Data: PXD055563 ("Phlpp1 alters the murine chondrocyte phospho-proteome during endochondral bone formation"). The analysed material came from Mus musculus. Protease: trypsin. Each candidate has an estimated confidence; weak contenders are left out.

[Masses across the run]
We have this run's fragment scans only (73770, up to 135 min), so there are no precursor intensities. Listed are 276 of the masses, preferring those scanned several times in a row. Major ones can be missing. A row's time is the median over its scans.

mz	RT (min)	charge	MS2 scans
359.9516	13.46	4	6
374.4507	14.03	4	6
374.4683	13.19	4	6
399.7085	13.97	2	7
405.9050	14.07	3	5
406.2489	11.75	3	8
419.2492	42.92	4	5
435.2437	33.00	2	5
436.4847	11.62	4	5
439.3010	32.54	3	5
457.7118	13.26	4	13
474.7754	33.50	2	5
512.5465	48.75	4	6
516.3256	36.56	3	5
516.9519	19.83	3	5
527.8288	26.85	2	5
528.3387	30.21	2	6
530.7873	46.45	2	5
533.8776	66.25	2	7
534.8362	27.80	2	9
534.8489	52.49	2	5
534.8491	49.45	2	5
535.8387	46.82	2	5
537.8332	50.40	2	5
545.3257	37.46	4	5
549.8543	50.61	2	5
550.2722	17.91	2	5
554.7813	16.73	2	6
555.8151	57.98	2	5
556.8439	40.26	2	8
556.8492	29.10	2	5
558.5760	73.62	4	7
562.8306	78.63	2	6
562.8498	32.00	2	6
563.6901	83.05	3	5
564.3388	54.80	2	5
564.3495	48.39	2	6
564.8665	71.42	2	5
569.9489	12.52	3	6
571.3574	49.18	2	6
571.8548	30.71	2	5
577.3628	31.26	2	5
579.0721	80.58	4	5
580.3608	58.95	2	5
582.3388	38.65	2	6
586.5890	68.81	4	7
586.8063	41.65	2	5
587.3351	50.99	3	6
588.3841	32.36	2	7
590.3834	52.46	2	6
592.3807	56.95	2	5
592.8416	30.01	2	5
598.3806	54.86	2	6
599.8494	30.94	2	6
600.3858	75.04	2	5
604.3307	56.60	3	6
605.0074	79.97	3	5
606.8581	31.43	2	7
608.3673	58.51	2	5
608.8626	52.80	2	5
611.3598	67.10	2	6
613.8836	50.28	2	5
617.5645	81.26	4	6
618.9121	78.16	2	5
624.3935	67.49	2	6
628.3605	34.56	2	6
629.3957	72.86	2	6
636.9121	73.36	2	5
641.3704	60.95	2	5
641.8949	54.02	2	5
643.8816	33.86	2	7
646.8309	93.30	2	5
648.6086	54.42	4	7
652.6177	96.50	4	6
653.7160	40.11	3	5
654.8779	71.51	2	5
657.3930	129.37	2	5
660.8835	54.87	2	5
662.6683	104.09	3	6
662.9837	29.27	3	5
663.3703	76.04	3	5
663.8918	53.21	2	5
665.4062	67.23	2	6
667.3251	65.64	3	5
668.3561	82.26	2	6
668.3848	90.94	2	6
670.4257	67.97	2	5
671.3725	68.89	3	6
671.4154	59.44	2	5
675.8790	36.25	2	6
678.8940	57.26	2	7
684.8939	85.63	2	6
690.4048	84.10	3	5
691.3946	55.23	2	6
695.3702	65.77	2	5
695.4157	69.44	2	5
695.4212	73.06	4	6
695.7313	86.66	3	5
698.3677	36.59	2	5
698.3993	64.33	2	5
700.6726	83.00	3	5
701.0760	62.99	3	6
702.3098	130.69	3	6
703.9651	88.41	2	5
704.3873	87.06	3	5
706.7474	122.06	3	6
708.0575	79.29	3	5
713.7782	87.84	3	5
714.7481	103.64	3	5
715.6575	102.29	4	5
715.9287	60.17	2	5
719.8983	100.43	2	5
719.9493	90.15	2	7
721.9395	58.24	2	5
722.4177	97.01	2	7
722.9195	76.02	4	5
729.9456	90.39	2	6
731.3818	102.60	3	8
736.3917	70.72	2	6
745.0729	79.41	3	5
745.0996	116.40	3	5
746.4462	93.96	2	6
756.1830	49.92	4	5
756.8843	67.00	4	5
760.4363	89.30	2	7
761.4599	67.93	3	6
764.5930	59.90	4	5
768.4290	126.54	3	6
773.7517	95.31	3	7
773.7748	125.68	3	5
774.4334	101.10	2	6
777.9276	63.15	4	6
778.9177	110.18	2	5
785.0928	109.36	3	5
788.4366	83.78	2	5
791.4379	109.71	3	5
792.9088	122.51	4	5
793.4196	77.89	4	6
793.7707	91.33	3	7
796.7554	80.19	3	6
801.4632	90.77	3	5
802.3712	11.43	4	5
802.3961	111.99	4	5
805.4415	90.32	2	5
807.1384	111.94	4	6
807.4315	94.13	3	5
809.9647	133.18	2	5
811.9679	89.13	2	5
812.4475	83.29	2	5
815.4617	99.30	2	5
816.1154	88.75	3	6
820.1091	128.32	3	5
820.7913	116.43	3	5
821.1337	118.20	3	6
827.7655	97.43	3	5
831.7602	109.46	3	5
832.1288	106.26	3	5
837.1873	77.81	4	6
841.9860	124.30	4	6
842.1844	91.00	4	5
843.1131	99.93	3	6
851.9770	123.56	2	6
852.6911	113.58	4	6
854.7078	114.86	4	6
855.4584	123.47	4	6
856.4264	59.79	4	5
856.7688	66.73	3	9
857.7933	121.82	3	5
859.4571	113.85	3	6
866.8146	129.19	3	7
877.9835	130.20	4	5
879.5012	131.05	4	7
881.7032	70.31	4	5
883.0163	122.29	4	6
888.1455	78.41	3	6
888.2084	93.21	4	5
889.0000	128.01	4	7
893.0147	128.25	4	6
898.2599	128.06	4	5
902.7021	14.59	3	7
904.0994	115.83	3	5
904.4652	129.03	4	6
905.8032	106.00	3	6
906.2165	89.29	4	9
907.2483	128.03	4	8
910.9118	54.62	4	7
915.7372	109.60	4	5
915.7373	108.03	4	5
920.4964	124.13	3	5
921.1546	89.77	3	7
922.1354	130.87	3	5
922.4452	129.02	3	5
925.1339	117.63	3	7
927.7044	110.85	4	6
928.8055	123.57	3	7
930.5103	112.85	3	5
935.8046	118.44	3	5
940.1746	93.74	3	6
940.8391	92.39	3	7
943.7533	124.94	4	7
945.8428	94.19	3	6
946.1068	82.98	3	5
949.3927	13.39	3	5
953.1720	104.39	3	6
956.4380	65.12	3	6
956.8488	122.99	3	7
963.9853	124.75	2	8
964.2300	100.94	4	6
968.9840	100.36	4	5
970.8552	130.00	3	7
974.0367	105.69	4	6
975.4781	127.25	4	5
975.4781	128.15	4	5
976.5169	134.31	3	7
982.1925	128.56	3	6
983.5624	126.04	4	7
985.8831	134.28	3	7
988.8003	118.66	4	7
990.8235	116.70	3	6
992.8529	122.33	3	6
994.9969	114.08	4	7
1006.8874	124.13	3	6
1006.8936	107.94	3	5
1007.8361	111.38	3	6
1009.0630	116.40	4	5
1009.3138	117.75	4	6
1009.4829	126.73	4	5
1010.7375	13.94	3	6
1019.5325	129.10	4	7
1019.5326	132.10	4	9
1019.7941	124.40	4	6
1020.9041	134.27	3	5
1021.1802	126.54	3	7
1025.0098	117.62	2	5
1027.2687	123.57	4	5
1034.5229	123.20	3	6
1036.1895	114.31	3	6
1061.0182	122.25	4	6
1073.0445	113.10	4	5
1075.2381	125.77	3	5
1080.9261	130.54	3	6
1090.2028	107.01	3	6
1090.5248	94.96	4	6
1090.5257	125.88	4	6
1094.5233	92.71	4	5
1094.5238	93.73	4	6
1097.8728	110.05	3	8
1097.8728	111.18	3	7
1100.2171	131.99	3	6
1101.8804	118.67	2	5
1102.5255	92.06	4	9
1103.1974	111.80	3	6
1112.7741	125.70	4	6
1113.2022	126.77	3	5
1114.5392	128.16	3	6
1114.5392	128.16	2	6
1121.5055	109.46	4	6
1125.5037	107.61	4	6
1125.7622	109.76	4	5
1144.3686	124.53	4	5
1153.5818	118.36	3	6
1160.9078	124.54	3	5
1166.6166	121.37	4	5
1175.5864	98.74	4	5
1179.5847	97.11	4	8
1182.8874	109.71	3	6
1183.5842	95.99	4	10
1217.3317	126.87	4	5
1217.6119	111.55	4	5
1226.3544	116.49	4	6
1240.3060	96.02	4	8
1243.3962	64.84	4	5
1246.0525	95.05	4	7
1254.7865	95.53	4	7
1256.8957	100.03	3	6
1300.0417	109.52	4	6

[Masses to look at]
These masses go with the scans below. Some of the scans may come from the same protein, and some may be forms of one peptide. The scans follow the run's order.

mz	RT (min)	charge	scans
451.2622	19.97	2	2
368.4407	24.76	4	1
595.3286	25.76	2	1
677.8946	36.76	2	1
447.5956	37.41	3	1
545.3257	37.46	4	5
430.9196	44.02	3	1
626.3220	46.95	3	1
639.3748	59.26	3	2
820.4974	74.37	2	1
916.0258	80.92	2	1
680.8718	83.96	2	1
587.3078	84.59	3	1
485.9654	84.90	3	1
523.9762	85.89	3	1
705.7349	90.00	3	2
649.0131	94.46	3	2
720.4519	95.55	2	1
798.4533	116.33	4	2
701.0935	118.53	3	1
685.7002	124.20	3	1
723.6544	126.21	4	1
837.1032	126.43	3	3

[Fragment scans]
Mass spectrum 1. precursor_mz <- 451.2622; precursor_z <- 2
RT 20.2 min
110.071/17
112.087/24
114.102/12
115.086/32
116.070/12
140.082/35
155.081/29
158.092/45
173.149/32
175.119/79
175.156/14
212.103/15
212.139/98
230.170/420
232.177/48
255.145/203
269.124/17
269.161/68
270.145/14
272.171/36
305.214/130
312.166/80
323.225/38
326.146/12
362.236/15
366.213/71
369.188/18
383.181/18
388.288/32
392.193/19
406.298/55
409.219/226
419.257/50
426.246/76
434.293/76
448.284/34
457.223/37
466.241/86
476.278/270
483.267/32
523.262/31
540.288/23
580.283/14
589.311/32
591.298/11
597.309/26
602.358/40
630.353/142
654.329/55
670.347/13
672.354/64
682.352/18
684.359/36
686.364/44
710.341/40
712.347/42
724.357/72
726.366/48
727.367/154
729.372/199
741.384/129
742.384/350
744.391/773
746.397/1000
Top candidate: [+304.2071]-GGGPGPR
Confidence: 99%
Fragment ions: y1 at 175.119, y2 at 272.171, y4 at 426.246, y5 at 483.267, y6 at 540.288, b1 at 362.236, b2 at 419.257, b3 at 476.278, b5 at 630.353, y1-NH3 at 158.092, y2-NH3 at 255.145, y3-NH3 at 312.166, y4-NH3 at 409.219, y5-NH3 at 466.241, y6-NH3 at 523.262, a3 at 448.284, a5 at 602.358, GGP internal at 212.103, GGPG internal at 269.124, immonium R-NH3 at 112.087, whole tag at 305.214

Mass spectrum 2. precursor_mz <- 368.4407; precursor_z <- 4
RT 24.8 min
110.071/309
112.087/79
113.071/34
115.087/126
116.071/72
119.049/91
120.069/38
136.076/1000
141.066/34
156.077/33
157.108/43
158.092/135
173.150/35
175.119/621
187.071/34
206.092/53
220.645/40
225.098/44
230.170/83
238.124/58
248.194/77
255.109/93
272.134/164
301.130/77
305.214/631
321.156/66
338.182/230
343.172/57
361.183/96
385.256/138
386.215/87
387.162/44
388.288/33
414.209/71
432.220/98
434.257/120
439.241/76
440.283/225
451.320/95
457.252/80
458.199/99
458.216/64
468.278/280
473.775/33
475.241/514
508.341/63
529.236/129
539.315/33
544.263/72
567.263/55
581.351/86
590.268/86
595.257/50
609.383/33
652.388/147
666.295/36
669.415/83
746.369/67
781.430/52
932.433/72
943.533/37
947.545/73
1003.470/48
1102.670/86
Top candidate: [+304.2071]-YAADRN[+0.9840]HYR
Confidence: 99%
Fragment ions: y1 at 175.119, y2 at 338.182, y3 at 475.241, y3^2+ at 238.124, y4 at 590.268, y5 at 746.369, y7 at 932.433, y8 at 1003.470, b1 at 468.278, b2 at 539.315, y1-H2O at 157.108, y1-NH3 at 158.092, y2-NH3 at 321.156, y3-NH3 at 458.216, a1 at 440.283, AD internal at 187.071, DR internal at 272.134, HY internal at 301.130, ADR internal at 343.172, DRN[+0.9840] internal at 387.162, AADR internal at 414.209, ADRN[+0.9840] internal at 458.199, immonium H at 110.071, immonium R-NH3 at 112.087, immonium Y at 136.076, whole tag at 305.214

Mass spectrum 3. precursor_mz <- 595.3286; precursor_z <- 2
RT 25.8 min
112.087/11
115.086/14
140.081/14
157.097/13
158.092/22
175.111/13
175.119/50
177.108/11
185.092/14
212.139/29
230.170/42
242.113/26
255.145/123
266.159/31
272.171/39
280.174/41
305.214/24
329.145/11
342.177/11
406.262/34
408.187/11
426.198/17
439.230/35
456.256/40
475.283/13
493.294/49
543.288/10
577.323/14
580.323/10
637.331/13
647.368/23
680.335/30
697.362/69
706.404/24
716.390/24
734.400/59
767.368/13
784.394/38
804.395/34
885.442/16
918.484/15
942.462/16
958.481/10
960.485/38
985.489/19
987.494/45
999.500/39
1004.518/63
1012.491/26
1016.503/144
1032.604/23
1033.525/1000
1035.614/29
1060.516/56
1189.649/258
Top candidate: [+304.2071]-TSPGSPSPR
Confidence: 99%
Fragment ions: y1 at 175.119, y2 at 272.171, y4 at 456.256, y5 at 543.288, y7 at 697.362, y8 at 784.394, b1 at 406.262, b2 at 493.294, b4 at 647.368, b5 at 734.400, b7 at 918.484, y1-NH3 at 158.092, y2-NH3 at 255.145, y3-NH3 at 342.177, y4-NH3 at 439.230, y7-NH3 at 680.335, y8-NH3 at 767.368, b2-H2O at 475.283, b5-H2O at 716.390, a5 at 706.404, precursor at 1189.649, SPG internal at 242.113, SPGS internal at 329.145, PGSPS internal at 426.198, immonium R-NH3 at 112.087, whole tag at 305.214

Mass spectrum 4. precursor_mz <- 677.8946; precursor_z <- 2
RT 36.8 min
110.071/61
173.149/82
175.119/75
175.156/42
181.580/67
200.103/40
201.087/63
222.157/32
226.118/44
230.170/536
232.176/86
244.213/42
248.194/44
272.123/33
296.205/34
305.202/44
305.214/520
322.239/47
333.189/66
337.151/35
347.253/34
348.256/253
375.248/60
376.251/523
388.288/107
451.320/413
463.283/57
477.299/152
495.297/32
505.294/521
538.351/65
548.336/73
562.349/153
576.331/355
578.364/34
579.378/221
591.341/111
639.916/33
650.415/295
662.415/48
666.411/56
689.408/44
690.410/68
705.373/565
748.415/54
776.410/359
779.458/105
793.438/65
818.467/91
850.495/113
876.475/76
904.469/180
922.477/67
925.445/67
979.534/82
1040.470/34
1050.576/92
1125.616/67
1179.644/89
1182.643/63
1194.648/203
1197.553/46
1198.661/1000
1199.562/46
Top candidate: [+304.2071]-AEAEAQK[+304.2071]
Confidence: 99%
Fragment ions: y1 at 451.320, y2 at 579.378, y3 at 650.415, y4 at 779.458, y5 at 850.495, y6 at 979.534, b1 at 376.251, b2 at 505.294, b3 at 576.331, b4 at 705.373, b5 at 776.410, b6 at 904.469, y2-NH3 at 562.349, a1 at 348.256, a2 at 477.299, a3 at 548.336, a5 at 748.415, a6 at 876.475, AQ internal at 200.103, EA internal at 201.087, AEA internal at 272.123, whole tag at 305.214
Further peaks fit a co-eluting peptide: [+304.2071]-ASQVQSK[+304.2071] [z=2] - b2 at 463.283, y2 at 538.351, b3 at 591.341, y3 at 666.411, b4 at 690.410, b5 at 818.467

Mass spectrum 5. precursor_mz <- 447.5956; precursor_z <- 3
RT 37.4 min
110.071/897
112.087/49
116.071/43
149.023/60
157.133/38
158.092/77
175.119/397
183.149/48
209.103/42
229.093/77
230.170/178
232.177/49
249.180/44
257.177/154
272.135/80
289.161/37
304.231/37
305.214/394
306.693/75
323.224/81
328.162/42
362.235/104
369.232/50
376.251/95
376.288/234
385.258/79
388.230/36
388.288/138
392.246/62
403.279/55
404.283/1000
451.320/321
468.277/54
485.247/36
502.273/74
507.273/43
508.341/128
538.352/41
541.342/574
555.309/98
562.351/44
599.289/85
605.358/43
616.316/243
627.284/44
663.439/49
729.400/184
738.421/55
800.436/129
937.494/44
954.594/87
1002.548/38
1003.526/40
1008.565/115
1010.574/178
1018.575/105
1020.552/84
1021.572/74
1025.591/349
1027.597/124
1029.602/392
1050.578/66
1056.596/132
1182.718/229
Top candidate: [+304.2071]-VHALNNVNR
Confidence: 99%
Fragment ions: y1 at 175.119, y2 at 289.161, y3 at 388.230, y4 at 502.273, y5 at 616.316, y6 at 729.400, y7 at 800.436, y8 at 937.494, b1 at 404.283, b2 at 541.342, b3^2+ at 306.693, y1-NH3 at 158.092, y2-NH3 at 272.135, y4-NH3 at 485.247, y5-NH3 at 599.289, b6-H2O^2+ at 468.277, a1 at 376.288, HA internal at 209.103, NN internal at 229.093, NNV internal at 328.162, immonium H at 110.071, immonium R-NH3 at 112.087, whole tag at 305.214

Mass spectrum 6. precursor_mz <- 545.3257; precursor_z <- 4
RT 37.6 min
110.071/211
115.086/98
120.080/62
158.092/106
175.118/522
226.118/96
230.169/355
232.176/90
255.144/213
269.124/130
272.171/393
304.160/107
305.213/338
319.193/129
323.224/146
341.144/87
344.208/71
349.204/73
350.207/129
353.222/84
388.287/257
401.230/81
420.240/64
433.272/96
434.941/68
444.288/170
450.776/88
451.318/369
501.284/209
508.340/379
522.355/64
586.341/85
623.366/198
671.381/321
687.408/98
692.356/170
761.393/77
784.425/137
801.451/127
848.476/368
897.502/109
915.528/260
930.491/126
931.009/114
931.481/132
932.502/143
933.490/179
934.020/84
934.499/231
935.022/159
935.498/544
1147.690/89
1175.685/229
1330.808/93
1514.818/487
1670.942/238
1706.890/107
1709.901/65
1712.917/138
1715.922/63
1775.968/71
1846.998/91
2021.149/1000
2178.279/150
Top candidate: [+304.2071]-RPENPK[+304.2071]PQDGK[+304.2071]
Confidence: 99%
Fragment ions: y1 at 451.318, y2 at 508.340, y3 at 623.366, y5 at 848.476, b3 at 687.408, b3^2+ at 344.208, b4 at 801.451, b4^2+ at 401.230, b6 at 1330.808, b9 at 1670.942, b4-NH3 at 784.425, precursor at 2178.279, whole tag at 305.213

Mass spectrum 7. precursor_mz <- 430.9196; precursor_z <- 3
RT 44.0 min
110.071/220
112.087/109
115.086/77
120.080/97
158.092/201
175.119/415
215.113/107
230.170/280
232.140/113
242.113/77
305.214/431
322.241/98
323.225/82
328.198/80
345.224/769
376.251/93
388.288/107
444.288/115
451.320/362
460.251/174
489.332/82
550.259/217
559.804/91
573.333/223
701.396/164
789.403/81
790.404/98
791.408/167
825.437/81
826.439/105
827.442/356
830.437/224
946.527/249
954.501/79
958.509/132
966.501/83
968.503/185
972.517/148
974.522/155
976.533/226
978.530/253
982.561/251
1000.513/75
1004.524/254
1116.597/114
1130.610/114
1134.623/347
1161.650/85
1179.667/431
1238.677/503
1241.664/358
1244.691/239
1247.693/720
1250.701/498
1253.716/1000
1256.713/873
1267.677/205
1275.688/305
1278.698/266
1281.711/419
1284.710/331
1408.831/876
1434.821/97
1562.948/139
Top candidate: [+304.2071]-REQLDLGR
Confidence: 99%
Fragment ions: y1 at 175.119, y2 at 232.140, y3 at 345.224, y4 at 460.251, y5 at 573.333, y6 at 701.396, y7 at 830.437, b5 at 946.527, y1-NH3 at 158.092, y2-NH3 at 215.113, y3-NH3 at 328.198, immonium R-NH3 at 112.087, whole tag at 305.214

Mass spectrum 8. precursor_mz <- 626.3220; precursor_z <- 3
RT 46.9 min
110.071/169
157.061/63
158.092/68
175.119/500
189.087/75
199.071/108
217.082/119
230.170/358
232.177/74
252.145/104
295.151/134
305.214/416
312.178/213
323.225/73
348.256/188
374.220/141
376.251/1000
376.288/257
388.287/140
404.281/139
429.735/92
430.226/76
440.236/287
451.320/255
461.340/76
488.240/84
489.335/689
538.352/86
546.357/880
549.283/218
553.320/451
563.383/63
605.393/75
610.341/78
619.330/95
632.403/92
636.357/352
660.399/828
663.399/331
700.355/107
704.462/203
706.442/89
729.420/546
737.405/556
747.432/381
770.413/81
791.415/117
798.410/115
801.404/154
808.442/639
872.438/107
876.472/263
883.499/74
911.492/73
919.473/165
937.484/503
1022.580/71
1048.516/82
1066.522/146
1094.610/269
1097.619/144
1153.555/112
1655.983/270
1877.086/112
Top candidate: [+304.2071]-ALGNSEEATM[+15.9949]LQHR
Confidence: 99%
Fragment ions: y1 at 175.119, y2 at 312.178, y3 at 440.236, y4 at 553.320, y5 at 700.355, y6 at 801.404, y7 at 872.438, b1 at 376.251, b2 at 489.335, b3 at 546.357, b4 at 660.399, b5 at 747.432, b6 at 876.472, y1-NH3 at 158.092, y2-NH3 at 295.151, y5-CH4SO at 636.357, y6-CH4SO at 737.405, y7-CH4SO at 808.442, y8-CH4SO at 937.484, y9-CH4SO at 1066.522, y10-CH4SO at 1153.555, b5-H2O at 729.420, a1 at 348.256, a2 at 461.340, a4 at 632.403, SE-CO internal at 189.087, SE-H2O internal at 199.071, SE internal at 217.082, immonium H at 110.071, whole tag at 305.214

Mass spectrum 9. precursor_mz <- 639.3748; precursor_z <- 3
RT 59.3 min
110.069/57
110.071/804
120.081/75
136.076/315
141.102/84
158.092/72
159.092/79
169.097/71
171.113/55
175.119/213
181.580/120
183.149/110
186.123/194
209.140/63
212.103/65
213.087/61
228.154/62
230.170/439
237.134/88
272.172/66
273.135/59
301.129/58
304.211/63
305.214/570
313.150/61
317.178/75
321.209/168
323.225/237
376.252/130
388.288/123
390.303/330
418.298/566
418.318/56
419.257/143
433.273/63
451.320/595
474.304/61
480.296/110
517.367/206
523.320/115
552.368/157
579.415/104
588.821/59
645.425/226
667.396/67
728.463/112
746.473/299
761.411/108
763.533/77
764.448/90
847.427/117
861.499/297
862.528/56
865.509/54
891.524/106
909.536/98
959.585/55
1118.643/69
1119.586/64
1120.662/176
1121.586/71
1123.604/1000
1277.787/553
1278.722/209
Top candidate: [+304.2071]-NPSSAVPPPAGSVK[+304.2071]
Confidence: 90%
Fragment ions: y1 at 451.320, y6 at 862.528, y7 at 959.585, y7^2+ at 480.296, b1 at 419.257, b5 at 761.411, whole tag at 305.214

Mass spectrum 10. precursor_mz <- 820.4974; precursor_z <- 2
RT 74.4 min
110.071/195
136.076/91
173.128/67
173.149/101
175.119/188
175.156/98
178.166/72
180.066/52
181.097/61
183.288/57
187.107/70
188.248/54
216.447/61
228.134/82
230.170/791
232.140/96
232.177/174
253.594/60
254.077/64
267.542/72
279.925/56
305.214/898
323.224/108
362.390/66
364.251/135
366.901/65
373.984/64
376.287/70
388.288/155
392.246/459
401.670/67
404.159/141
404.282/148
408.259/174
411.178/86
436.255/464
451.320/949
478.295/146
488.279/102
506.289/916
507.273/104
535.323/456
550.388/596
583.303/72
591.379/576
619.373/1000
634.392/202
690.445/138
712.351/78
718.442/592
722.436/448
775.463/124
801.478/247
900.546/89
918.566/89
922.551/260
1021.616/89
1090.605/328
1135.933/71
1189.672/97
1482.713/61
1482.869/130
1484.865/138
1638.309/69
Top candidate: [+304.2071]-SNIVTVGDVK[+304.2071]
Confidence: 99%
Fragment ions: y1 at 451.320, y2 at 550.388, y4 at 722.436, y6 at 922.551, y7 at 1021.616, b1 at 392.246, b2 at 506.289, b3 at 619.373, b4 at 718.442, b6 at 918.566, b8 at 1090.605, b9 at 1189.672, b2-H2O at 488.279, b5-H2O at 801.478, b6-H2O at 900.546, a1 at 364.251, a2 at 478.295, a3 at 591.379, a4 at 690.445, NI internal at 228.134, whole tag at 305.214

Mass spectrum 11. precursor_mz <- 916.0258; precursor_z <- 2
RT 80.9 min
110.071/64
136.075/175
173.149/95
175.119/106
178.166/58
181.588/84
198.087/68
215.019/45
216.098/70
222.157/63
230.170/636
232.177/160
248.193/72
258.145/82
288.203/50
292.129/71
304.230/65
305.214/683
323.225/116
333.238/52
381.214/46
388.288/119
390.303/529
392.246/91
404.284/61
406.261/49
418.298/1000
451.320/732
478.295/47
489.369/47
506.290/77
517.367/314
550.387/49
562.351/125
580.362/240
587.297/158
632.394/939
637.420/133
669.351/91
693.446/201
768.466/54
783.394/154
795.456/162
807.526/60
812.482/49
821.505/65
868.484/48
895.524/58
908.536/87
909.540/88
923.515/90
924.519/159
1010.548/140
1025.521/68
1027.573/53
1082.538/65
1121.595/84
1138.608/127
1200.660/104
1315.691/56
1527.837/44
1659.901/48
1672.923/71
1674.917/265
Top candidate: [+304.2071]-LVDYQSQLEK[+304.2071]
Confidence: 99%
Fragment ions: y1 at 451.320, y2 at 580.362, y3 at 693.446, y4 at 821.505, y5 at 908.536, b1 at 418.298, b2 at 517.367, b3 at 632.394, b4 at 795.456, b5 at 923.515, b6 at 1010.548, b7 at 1138.608, y2-H2O at 562.351, a1 at 390.303, a2 at 489.369, a5 at 895.524, QS-H2O internal at 198.087, QS internal at 216.098, YQ internal at 292.129, immonium Y at 136.075, whole tag at 305.214, y5 13C at 909.540

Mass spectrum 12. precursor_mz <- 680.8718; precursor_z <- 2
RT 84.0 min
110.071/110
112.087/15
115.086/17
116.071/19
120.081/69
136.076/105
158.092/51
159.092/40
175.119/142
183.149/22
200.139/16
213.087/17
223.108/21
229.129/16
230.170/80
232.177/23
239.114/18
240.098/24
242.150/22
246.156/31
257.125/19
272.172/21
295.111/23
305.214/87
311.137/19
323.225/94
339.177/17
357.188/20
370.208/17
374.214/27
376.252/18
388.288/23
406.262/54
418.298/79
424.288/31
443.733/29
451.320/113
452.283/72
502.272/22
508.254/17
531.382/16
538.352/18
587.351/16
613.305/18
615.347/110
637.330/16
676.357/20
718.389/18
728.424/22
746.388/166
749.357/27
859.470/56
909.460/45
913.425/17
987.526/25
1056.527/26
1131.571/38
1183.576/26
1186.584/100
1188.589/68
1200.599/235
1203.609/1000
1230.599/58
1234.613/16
Top candidate: [+304.2071]-FYMLQQAR
Confidence: 99%
Fragment ions: y1 at 175.119, y2 at 246.156, y3 at 374.214, y4 at 502.272, y7 at 909.460, b1 at 452.283, b2 at 615.347, b3 at 746.388, b4 at 859.470, b5 at 987.526, y1-NH3 at 158.092, y2-NH3 at 229.129, y3-NH3 at 357.188, a1 at 424.288, a2 at 587.351, a3 at 718.389, LQQ internal at 370.208, immonium R-NH3 at 112.087, immonium F at 120.081, immonium Y at 136.076, whole tag at 305.214

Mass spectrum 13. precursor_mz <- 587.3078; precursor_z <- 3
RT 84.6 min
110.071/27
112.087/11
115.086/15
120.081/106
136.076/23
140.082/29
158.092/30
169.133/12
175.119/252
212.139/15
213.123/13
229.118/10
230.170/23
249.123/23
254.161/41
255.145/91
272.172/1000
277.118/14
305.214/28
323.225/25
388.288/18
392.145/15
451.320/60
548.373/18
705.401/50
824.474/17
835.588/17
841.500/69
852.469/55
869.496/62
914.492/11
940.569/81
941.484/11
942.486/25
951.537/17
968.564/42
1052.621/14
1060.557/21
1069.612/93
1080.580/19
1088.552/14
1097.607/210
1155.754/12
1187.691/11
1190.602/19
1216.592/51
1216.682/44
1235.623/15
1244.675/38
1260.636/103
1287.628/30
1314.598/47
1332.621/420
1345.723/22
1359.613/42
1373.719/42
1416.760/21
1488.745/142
Top candidate: [+304.2071]-RGFGFVEFEDPR
Confidence: 99%
Fragment ions: y1 at 175.119, y2 at 272.172, b5 at 869.496, b6 at 968.564, b7 at 1097.607, b8 at 1244.675, b9 at 1373.719, b10 at 1488.745, y1-NH3 at 158.092, y2-H2O at 254.161, y2-NH3 at 255.145, b4-NH3 at 705.401, b5-NH3 at 852.469, b6-NH3 at 951.537, b7-NH3 at 1080.580, a5 at 841.500, a6 at 940.569, a7 at 1069.612, a8 at 1216.682, a9 at 1345.723, VE internal at 229.118, EF-CO internal at 249.123, EF internal at 277.118, FED internal at 392.145, immonium R-NH3 at 112.087, immonium F at 120.081, whole tag at 305.214

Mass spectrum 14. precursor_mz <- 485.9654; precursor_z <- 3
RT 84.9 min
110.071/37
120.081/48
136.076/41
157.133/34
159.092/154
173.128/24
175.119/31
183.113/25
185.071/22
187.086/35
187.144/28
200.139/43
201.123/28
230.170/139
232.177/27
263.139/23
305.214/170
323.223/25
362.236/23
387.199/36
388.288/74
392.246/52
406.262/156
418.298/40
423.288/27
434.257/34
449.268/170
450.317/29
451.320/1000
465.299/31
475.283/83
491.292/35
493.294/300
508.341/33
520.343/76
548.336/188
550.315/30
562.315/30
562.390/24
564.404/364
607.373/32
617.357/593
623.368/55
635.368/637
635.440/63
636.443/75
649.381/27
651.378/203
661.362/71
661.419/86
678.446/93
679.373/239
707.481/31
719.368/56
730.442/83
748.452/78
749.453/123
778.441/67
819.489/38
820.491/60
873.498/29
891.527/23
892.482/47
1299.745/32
Top candidate: [+304.2071]-TSWVNLK[+304.2071]
Confidence: 99%
Fragment ions: y1 at 451.320, y2 at 564.404, y3 at 678.446, b1 at 406.262, b2 at 493.294, b3 at 679.373, b4 at 778.441, b5 at 892.482, y3-NH3 at 661.419, b2-H2O at 475.283, b3-H2O at 661.362, a2 at 465.299, a3 at 651.378, immonium W at 159.092, whole tag at 305.214

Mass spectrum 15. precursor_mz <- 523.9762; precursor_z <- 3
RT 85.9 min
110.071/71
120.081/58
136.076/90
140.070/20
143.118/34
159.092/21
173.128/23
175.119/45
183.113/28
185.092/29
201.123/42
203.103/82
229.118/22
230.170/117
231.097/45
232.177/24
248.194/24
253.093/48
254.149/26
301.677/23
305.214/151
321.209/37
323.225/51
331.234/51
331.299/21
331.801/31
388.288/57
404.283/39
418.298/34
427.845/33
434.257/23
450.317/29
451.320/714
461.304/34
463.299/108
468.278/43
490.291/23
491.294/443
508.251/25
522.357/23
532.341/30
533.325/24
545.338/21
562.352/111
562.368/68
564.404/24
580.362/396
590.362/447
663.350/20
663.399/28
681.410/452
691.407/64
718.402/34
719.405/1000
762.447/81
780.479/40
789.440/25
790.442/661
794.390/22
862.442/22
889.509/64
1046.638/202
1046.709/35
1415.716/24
Top candidate: [+304.2071]-WVEAVTEK[+304.2071]
Confidence: 99%
Fragment ions: y1 at 451.320, y2 at 580.362, y3 at 681.410, y4 at 780.479, b1 at 491.294, b2 at 590.362, b3 at 719.405, b4 at 790.442, b5 at 889.509, y2-H2O at 562.352, y3-H2O at 663.399, a1 at 463.299, a2 at 562.368, a3 at 691.407, a4 at 762.447, VT-CO internal at 173.128, VT-H2O internal at 183.113, VT internal at 201.123, TE-CO internal at 203.103, VE internal at 229.118, TE internal at 231.097, immonium W at 159.092, whole tag at 305.214

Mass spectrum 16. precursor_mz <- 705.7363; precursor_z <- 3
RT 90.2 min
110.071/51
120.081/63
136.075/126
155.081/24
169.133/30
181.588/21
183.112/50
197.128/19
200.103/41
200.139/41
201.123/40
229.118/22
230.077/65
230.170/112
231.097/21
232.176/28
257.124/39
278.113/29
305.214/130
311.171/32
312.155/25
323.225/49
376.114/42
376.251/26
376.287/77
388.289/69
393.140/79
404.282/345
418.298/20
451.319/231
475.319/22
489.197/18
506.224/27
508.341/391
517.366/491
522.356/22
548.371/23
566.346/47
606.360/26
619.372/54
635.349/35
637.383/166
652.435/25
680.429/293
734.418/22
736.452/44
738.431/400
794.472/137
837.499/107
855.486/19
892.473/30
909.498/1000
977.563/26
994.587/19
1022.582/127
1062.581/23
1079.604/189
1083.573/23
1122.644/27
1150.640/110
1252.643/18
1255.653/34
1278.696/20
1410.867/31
Top candidate: [+304.2071]-VLYNDLGAQVTEGK[+304.2071]
Confidence: 99%
Fragment ions: y1 at 451.319, y2 at 508.341, y3 at 637.383, y4 at 738.431, y5 at 837.499, b1 at 404.282, b2 at 517.366, b3 at 680.429, b4 at 794.472, b5 at 909.498, b6 at 1022.582, b7 at 1079.604, b8 at 1150.640, b9 at 1278.696, y3-H2O at 619.372, b5-NH3 at 892.473, b7-NH3 at 1062.581, a1 at 376.287, a3 at 652.435, a6 at 994.587, a8 at 1122.644, VT-H2O internal at 183.112, AQ internal at 200.103, VT internal at 201.123, DL internal at 229.118, ND internal at 230.077, TE internal at 231.097, GAQ internal at 257.124, YN internal at 278.113, YND internal at 393.140, LYND internal at 506.224, immonium Y at 136.075, whole tag at 305.214

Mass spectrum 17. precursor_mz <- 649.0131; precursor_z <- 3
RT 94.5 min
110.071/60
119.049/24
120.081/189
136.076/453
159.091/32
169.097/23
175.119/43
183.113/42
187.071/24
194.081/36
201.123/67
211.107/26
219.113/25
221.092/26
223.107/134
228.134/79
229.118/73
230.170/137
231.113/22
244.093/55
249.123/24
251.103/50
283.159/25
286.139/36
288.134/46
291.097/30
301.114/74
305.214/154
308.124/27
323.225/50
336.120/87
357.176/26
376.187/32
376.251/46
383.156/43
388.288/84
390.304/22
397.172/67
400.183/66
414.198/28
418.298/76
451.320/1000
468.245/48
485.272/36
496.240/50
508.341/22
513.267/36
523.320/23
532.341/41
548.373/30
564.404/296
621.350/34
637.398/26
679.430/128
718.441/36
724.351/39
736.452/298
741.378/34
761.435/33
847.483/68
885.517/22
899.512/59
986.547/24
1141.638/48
Top candidate: LNEGVVEFASYGDLK[+304.2071]
Confidence: 99%
Fragment ions: y1 at 451.320, y2 at 564.404, y3 at 679.430, y4 at 736.452, y5 at 899.512, y6 at 986.547, b2 at 228.134, b3 at 357.176, b4 at 414.198, b5 at 513.267, b7 at 741.378, y4-H2O at 718.441, b2-NH3 at 211.107, b4-NH3 at 397.172, b5-NH3 at 496.240, b7-NH3 at 724.351, a5 at 485.272, EG internal at 187.071, VE-CO internal at 201.123, FA internal at 219.113, YG internal at 221.092, SY-CO internal at 223.107, VE internal at 229.118, NE internal at 244.093, SY internal at 251.103, EGV internal at 286.139, NEG internal at 301.114, SYG internal at 308.124, YGD internal at 336.120, VEF internal at 376.187, NEGV internal at 400.183, immonium F at 120.081, immonium Y at 136.076, whole tag at 305.214

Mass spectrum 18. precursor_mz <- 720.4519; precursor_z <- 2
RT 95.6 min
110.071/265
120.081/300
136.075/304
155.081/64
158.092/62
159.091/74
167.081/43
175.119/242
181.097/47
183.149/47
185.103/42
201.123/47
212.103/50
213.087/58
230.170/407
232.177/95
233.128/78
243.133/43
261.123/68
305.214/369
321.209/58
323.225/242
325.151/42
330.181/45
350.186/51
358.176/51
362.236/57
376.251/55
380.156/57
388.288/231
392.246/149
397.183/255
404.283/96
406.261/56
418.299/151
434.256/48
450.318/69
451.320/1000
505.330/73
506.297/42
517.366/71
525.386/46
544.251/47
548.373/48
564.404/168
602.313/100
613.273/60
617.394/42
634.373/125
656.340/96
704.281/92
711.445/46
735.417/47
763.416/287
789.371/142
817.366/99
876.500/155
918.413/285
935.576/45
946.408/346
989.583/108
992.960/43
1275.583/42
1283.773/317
Top candidate: [+304.2071]-SLEELIK[+304.2071]
Confidence: 95%
Fragment ions: y1 at 451.320, y2 at 564.404, y5 at 935.576, b1 at 392.246, b2 at 505.330, b3 at 634.373, b4 at 763.416, b5 at 876.500, b6 at 989.583, a4 at 735.417, precursor-H2O^2+ at 711.445, whole tag at 305.214

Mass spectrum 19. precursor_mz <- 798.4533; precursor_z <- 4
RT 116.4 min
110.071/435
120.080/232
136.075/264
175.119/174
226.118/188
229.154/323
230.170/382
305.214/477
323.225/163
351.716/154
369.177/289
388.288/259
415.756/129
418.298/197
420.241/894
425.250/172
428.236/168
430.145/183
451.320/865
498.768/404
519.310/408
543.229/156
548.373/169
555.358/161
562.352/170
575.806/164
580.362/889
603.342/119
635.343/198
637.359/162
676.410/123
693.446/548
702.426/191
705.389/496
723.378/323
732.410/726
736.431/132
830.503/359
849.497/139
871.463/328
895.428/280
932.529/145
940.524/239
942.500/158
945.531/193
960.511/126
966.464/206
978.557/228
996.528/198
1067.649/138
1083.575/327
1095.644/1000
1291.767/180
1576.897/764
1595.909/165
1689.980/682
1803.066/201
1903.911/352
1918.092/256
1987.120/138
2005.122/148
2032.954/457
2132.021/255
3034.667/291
Top candidate: [+304.2071]-N[+0.9840]GWK[+304.2071]PVGDLLIDSLQDHIEK[+304.2071]
Confidence: 99%
Fragment ions: y1 at 451.320, y2 at 580.362, y3 at 693.446, y4 at 830.503, y4^2+ at 415.756, y5 at 945.531, y8^2+ at 637.359, b1 at 420.241, b4 at 1095.644, b6 at 1291.767, b8^2+ at 732.410, b9 at 1576.897, b10 at 1689.980, b11 at 1803.066, b12 at 1918.092, b13 at 2005.122, y2-H2O at 562.352, b13-H2O at 1987.120, a3 at 635.343, a4 at 1067.649, precursor^2+ at 1595.909, PVGD internal at 369.177, GWK[+304.2071] internal at 676.410, immonium H at 110.071, whole tag at 305.214

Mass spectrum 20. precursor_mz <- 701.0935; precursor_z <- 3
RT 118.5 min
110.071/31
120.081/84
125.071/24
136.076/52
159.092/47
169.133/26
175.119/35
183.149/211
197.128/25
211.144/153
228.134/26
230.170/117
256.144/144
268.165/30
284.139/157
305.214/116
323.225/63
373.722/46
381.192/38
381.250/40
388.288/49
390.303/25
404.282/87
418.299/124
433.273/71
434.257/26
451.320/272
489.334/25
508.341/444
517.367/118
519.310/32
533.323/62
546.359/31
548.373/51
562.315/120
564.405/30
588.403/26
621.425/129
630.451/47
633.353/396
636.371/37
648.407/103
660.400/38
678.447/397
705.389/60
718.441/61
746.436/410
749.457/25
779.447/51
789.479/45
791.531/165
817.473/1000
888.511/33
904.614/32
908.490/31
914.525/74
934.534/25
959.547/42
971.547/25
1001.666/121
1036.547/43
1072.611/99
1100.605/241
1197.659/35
Top candidate: [+304.2071]-QEALAPWPIIGLGK[+304.2071]
Confidence: 99%
Fragment ions: y1 at 451.320, y2 at 508.341, y3 at 621.425, y4 at 678.447, y5 at 791.531, y6 at 904.614, y7 at 1001.666, b1 at 433.273, b2 at 562.315, b3 at 633.353, b4 at 746.436, b5 at 817.473, b6 at 914.525, b7 at 1100.605, b8 at 1197.659, a4 at 718.441, a5 at 789.479, a7 at 1072.611, PI-CO internal at 183.149, PI internal at 211.144, GLG internal at 228.134, PW-CO internal at 256.144, PW internal at 284.139, PWP internal at 381.192, PIIG internal at 381.250, immonium W at 159.092, whole tag at 305.214
Further peaks fit a co-eluting peptide: [+304.2071]-LVMMEQIAQSLK[+304.2071]DEQK[+304.2071] [z=4] - b2 at 517.367, b3 at 648.407, b4 at 779.447, b5 at 908.490, b6 at 1036.547

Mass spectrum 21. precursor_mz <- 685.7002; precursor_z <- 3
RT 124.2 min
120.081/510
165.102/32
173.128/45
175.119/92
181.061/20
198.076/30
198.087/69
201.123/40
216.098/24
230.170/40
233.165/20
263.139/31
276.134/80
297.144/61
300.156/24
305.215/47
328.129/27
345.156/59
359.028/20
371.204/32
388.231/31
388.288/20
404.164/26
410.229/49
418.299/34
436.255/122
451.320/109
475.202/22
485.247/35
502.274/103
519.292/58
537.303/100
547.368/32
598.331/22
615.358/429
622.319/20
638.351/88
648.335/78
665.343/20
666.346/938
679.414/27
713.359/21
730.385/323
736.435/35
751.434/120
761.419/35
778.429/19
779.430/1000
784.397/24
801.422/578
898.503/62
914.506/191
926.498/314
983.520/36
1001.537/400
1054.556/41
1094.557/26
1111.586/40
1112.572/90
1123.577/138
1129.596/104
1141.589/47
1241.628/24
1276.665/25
Top candidate: [+304.2071]-MTELFQSLADLNNVR
Confidence: 99%
Fragment ions: y1 at 175.119, y3 at 388.231, y4 at 502.274, y5 at 615.358, y6 at 730.385, y7 at 801.422, y8 at 914.506, y9 at 1001.537, y10 at 1129.596, y11 at 1276.665, b1 at 436.255, b2 at 537.303, b3 at 666.346, b4 at 779.430, b5 at 926.498, b6 at 1054.556, b7 at 1141.589, y3-NH3 at 371.204, y4-NH3 at 485.247, y5-NH3 at 598.331, y6-NH3 at 713.359, y7-NH3 at 784.397, y9-H2O at 983.520, y10-H2O at 1111.586, y10-NH3 at 1112.572, b2-H2O at 519.292, b3-H2O at 648.335, b4-H2O at 761.419, b7-H2O at 1123.577, a3 at 638.351, a4 at 751.434, a5 at 898.503, SL-CO internal at 173.128, QS-H2O internal at 198.087, SL internal at 201.123, QS internal at 216.098, FQ internal at 276.134, LAD internal at 300.156, immonium F at 120.081, whole tag at 305.215

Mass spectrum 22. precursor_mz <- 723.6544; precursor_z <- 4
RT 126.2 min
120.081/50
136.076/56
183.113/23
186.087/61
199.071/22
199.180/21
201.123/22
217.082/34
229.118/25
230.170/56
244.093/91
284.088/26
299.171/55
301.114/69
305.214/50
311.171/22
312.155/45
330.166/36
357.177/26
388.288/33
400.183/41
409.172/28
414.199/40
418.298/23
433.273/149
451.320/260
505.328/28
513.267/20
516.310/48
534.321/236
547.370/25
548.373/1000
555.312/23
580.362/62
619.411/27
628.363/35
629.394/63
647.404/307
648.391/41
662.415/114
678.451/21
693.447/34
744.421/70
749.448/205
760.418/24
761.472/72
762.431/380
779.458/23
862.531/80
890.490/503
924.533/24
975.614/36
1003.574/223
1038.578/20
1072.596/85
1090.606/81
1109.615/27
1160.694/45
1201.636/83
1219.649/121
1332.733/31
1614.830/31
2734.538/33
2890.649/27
Top candidate: [+304.2071]-QTLDQLSEIGQDVGQLLSNPK[+304.2071]
Confidence: 99%
Fragment ions: y1 at 451.320, y2 at 548.373, y3 at 662.415, y4 at 749.448, y5 at 862.531, y6 at 975.614, y8 at 1160.694, b1 at 433.273, b2 at 534.321, b3 at 647.404, b4 at 762.431, b5 at 890.490, b6 at 1003.574, b7 at 1090.606, b8 at 1219.649, b9 at 1332.733, b2-H2O at 516.310, b3-H2O at 629.394, b4-H2O at 744.421, b7-H2O at 1072.596, b8-H2O at 1201.636, b12-H2O at 1614.830, a3 at 619.411, LS-H2O internal at 183.113, GQ internal at 186.087, SE-H2O internal at 199.071, LS internal at 201.123, SE internal at 217.082, LD internal at 229.118, DQ internal at 244.093, IGQ internal at 299.171, GQD internal at 301.114, TLD-H2O internal at 312.155, TLD internal at 330.166, LDQ internal at 357.177, GQDV internal at 400.183, IGQD internal at 414.199, whole tag at 305.214

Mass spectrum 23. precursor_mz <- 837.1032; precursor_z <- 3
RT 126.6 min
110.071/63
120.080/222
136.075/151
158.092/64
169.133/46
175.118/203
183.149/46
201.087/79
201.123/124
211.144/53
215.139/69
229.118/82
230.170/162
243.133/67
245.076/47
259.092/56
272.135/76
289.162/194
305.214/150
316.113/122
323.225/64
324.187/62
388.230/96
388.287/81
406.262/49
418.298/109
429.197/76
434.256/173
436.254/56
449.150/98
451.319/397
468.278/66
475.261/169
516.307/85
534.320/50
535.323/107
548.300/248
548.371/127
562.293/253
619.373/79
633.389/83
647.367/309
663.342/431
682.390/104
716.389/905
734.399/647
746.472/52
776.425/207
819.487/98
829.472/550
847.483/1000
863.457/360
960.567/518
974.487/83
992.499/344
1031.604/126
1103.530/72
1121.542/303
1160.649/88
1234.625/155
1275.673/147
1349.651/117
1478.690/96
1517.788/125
Top candidate: [+304.2071]-ENVSLLAEDLEESLTSSVGGR
Confidence: 99%
Fragment ions: y1 at 175.118, y3 at 289.162, y4 at 388.230, y5 at 475.261, y6 at 562.293, y7 at 663.342, y8 at 776.425, y9 at 863.457, y10 at 992.499, y11 at 1121.542, y12 at 1234.625, y13 at 1349.651, y14 at 1478.690, b1 at 434.256, b2 at 548.300, b3 at 647.367, b4 at 734.399, b5 at 847.483, b6 at 960.567, b7 at 1031.604, b8 at 1160.649, b9 at 1275.673, b11 at 1517.788, y1-NH3 at 158.092, y3-NH3 at 272.135, y10-H2O at 974.487, y11-H2O at 1103.530, b4-H2O at 716.389, b5-H2O at 829.472, a1 at 406.262, a3 at 619.373, a5 at 819.487, AE internal at 201.087, SL internal at 201.123, LT internal at 215.139, DL internal at 229.118, LE internal at 243.133, ED internal at 245.076, EE internal at 259.092, AED internal at 316.113, LAED internal at 429.197, whole tag at 305.214

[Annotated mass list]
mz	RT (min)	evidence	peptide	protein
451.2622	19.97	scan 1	[+304.2071]-GGGPGPR	Rras (or a close relative)
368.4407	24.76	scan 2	[+304.2071]-YAADRN[+0.9840]HYR	Ybx1
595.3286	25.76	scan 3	[+304.2071]-TSPGSPSPR	Lmo7
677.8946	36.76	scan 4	[+304.2071]-AEAEAQK[+304.2071]	Lmo7
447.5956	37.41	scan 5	[+304.2071]-VHALNNVNR	Utrn
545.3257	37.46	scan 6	[+304.2071]-RPENPK[+304.2071]PQDGK[+304.2071]	Ybx1
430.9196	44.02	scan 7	[+304.2071]-REQLDLGR	Lmo7
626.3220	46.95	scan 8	[+304.2071]-ALGNSEEATM[+15.9949]LQHR	Utrn
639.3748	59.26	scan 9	[+304.2071]-NPSSAVPPPAGSVK[+304.2071]	Lmo7
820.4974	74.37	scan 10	[+304.2071]-SNIVTVGDVK[+304.2071]	Utrn
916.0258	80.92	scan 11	[+304.2071]-LVDYQSQLEK[+304.2071]	Utrn
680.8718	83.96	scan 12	[+304.2071]-FYMLQQAR	Utrn
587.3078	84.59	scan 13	[+304.2071]-RGFGFVEFEDPR	Srsf5
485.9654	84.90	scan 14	[+304.2071]-TSWVNLK[+304.2071]	Utrn
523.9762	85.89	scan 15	[+304.2071]-WVEAVTEK[+304.2071]	Lmo7
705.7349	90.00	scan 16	[+304.2071]-VLYNDLGAQVTEGK[+304.2071]	Utrn
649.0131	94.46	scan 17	LNEGVVEFASYGDLK[+304.2071]	Srsf5
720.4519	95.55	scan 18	[+304.2071]-SLEELIK[+304.2071]	Utrn
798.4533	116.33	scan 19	[+304.2071]-N[+0.9840]GWK[+304.2071]PVGDLLIDSLQDHIEK[+304.2071]	Utrn
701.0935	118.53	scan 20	[+304.2071]-QEALAPWPIIGLGK[+304.2071]	Tmem245
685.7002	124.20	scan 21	[+304.2071]-MTELFQSLADLNNVR	Utrn
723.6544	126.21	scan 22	[+304.2071]-QTLDQLSEIGQDVGQLLSNPK[+304.2071]	Utrn
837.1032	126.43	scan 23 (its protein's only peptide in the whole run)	[+304.2071]-ENVSLLAEDLEESLTSSVGGR	Nup133 (rests on one peptide)

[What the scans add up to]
- Scans 2 and 6: 2 peptides of Y-box-binding protein 1 (Ybx1, P62960). These scans cover residues 136-144 and 289-299 of its 322 residues.
- Scans 3, 4, 7, 9 and 15: 5 peptides of LIM domain only 7 (Lmo7, A0AAQ4VMW3). These scans cover residues 21-28, 943-950, 1403-1409 and 1598-1620 of its 1713 residues.
- Scans 5, 8, 10, 11, 12, 14, 16, 18, 19, 21 and 22: 11 peptides of Utrophin (Utrn, E9Q6R7). These scans cover residues 87-95, 585-605, 1099-1108, 1523-1536, 2249-2258, 2357-2364, 2420-2426, 2517-2530, 2565-2571, 2713-2732 and 2843-2857 of its 3430 residues.
- Scans 13 and 17: 2 peptides of Serine/arginine-rich splicing factor 5 (Srsf5, O35326). These scans cover residues 37-48 and 144-158 of its 269 residues.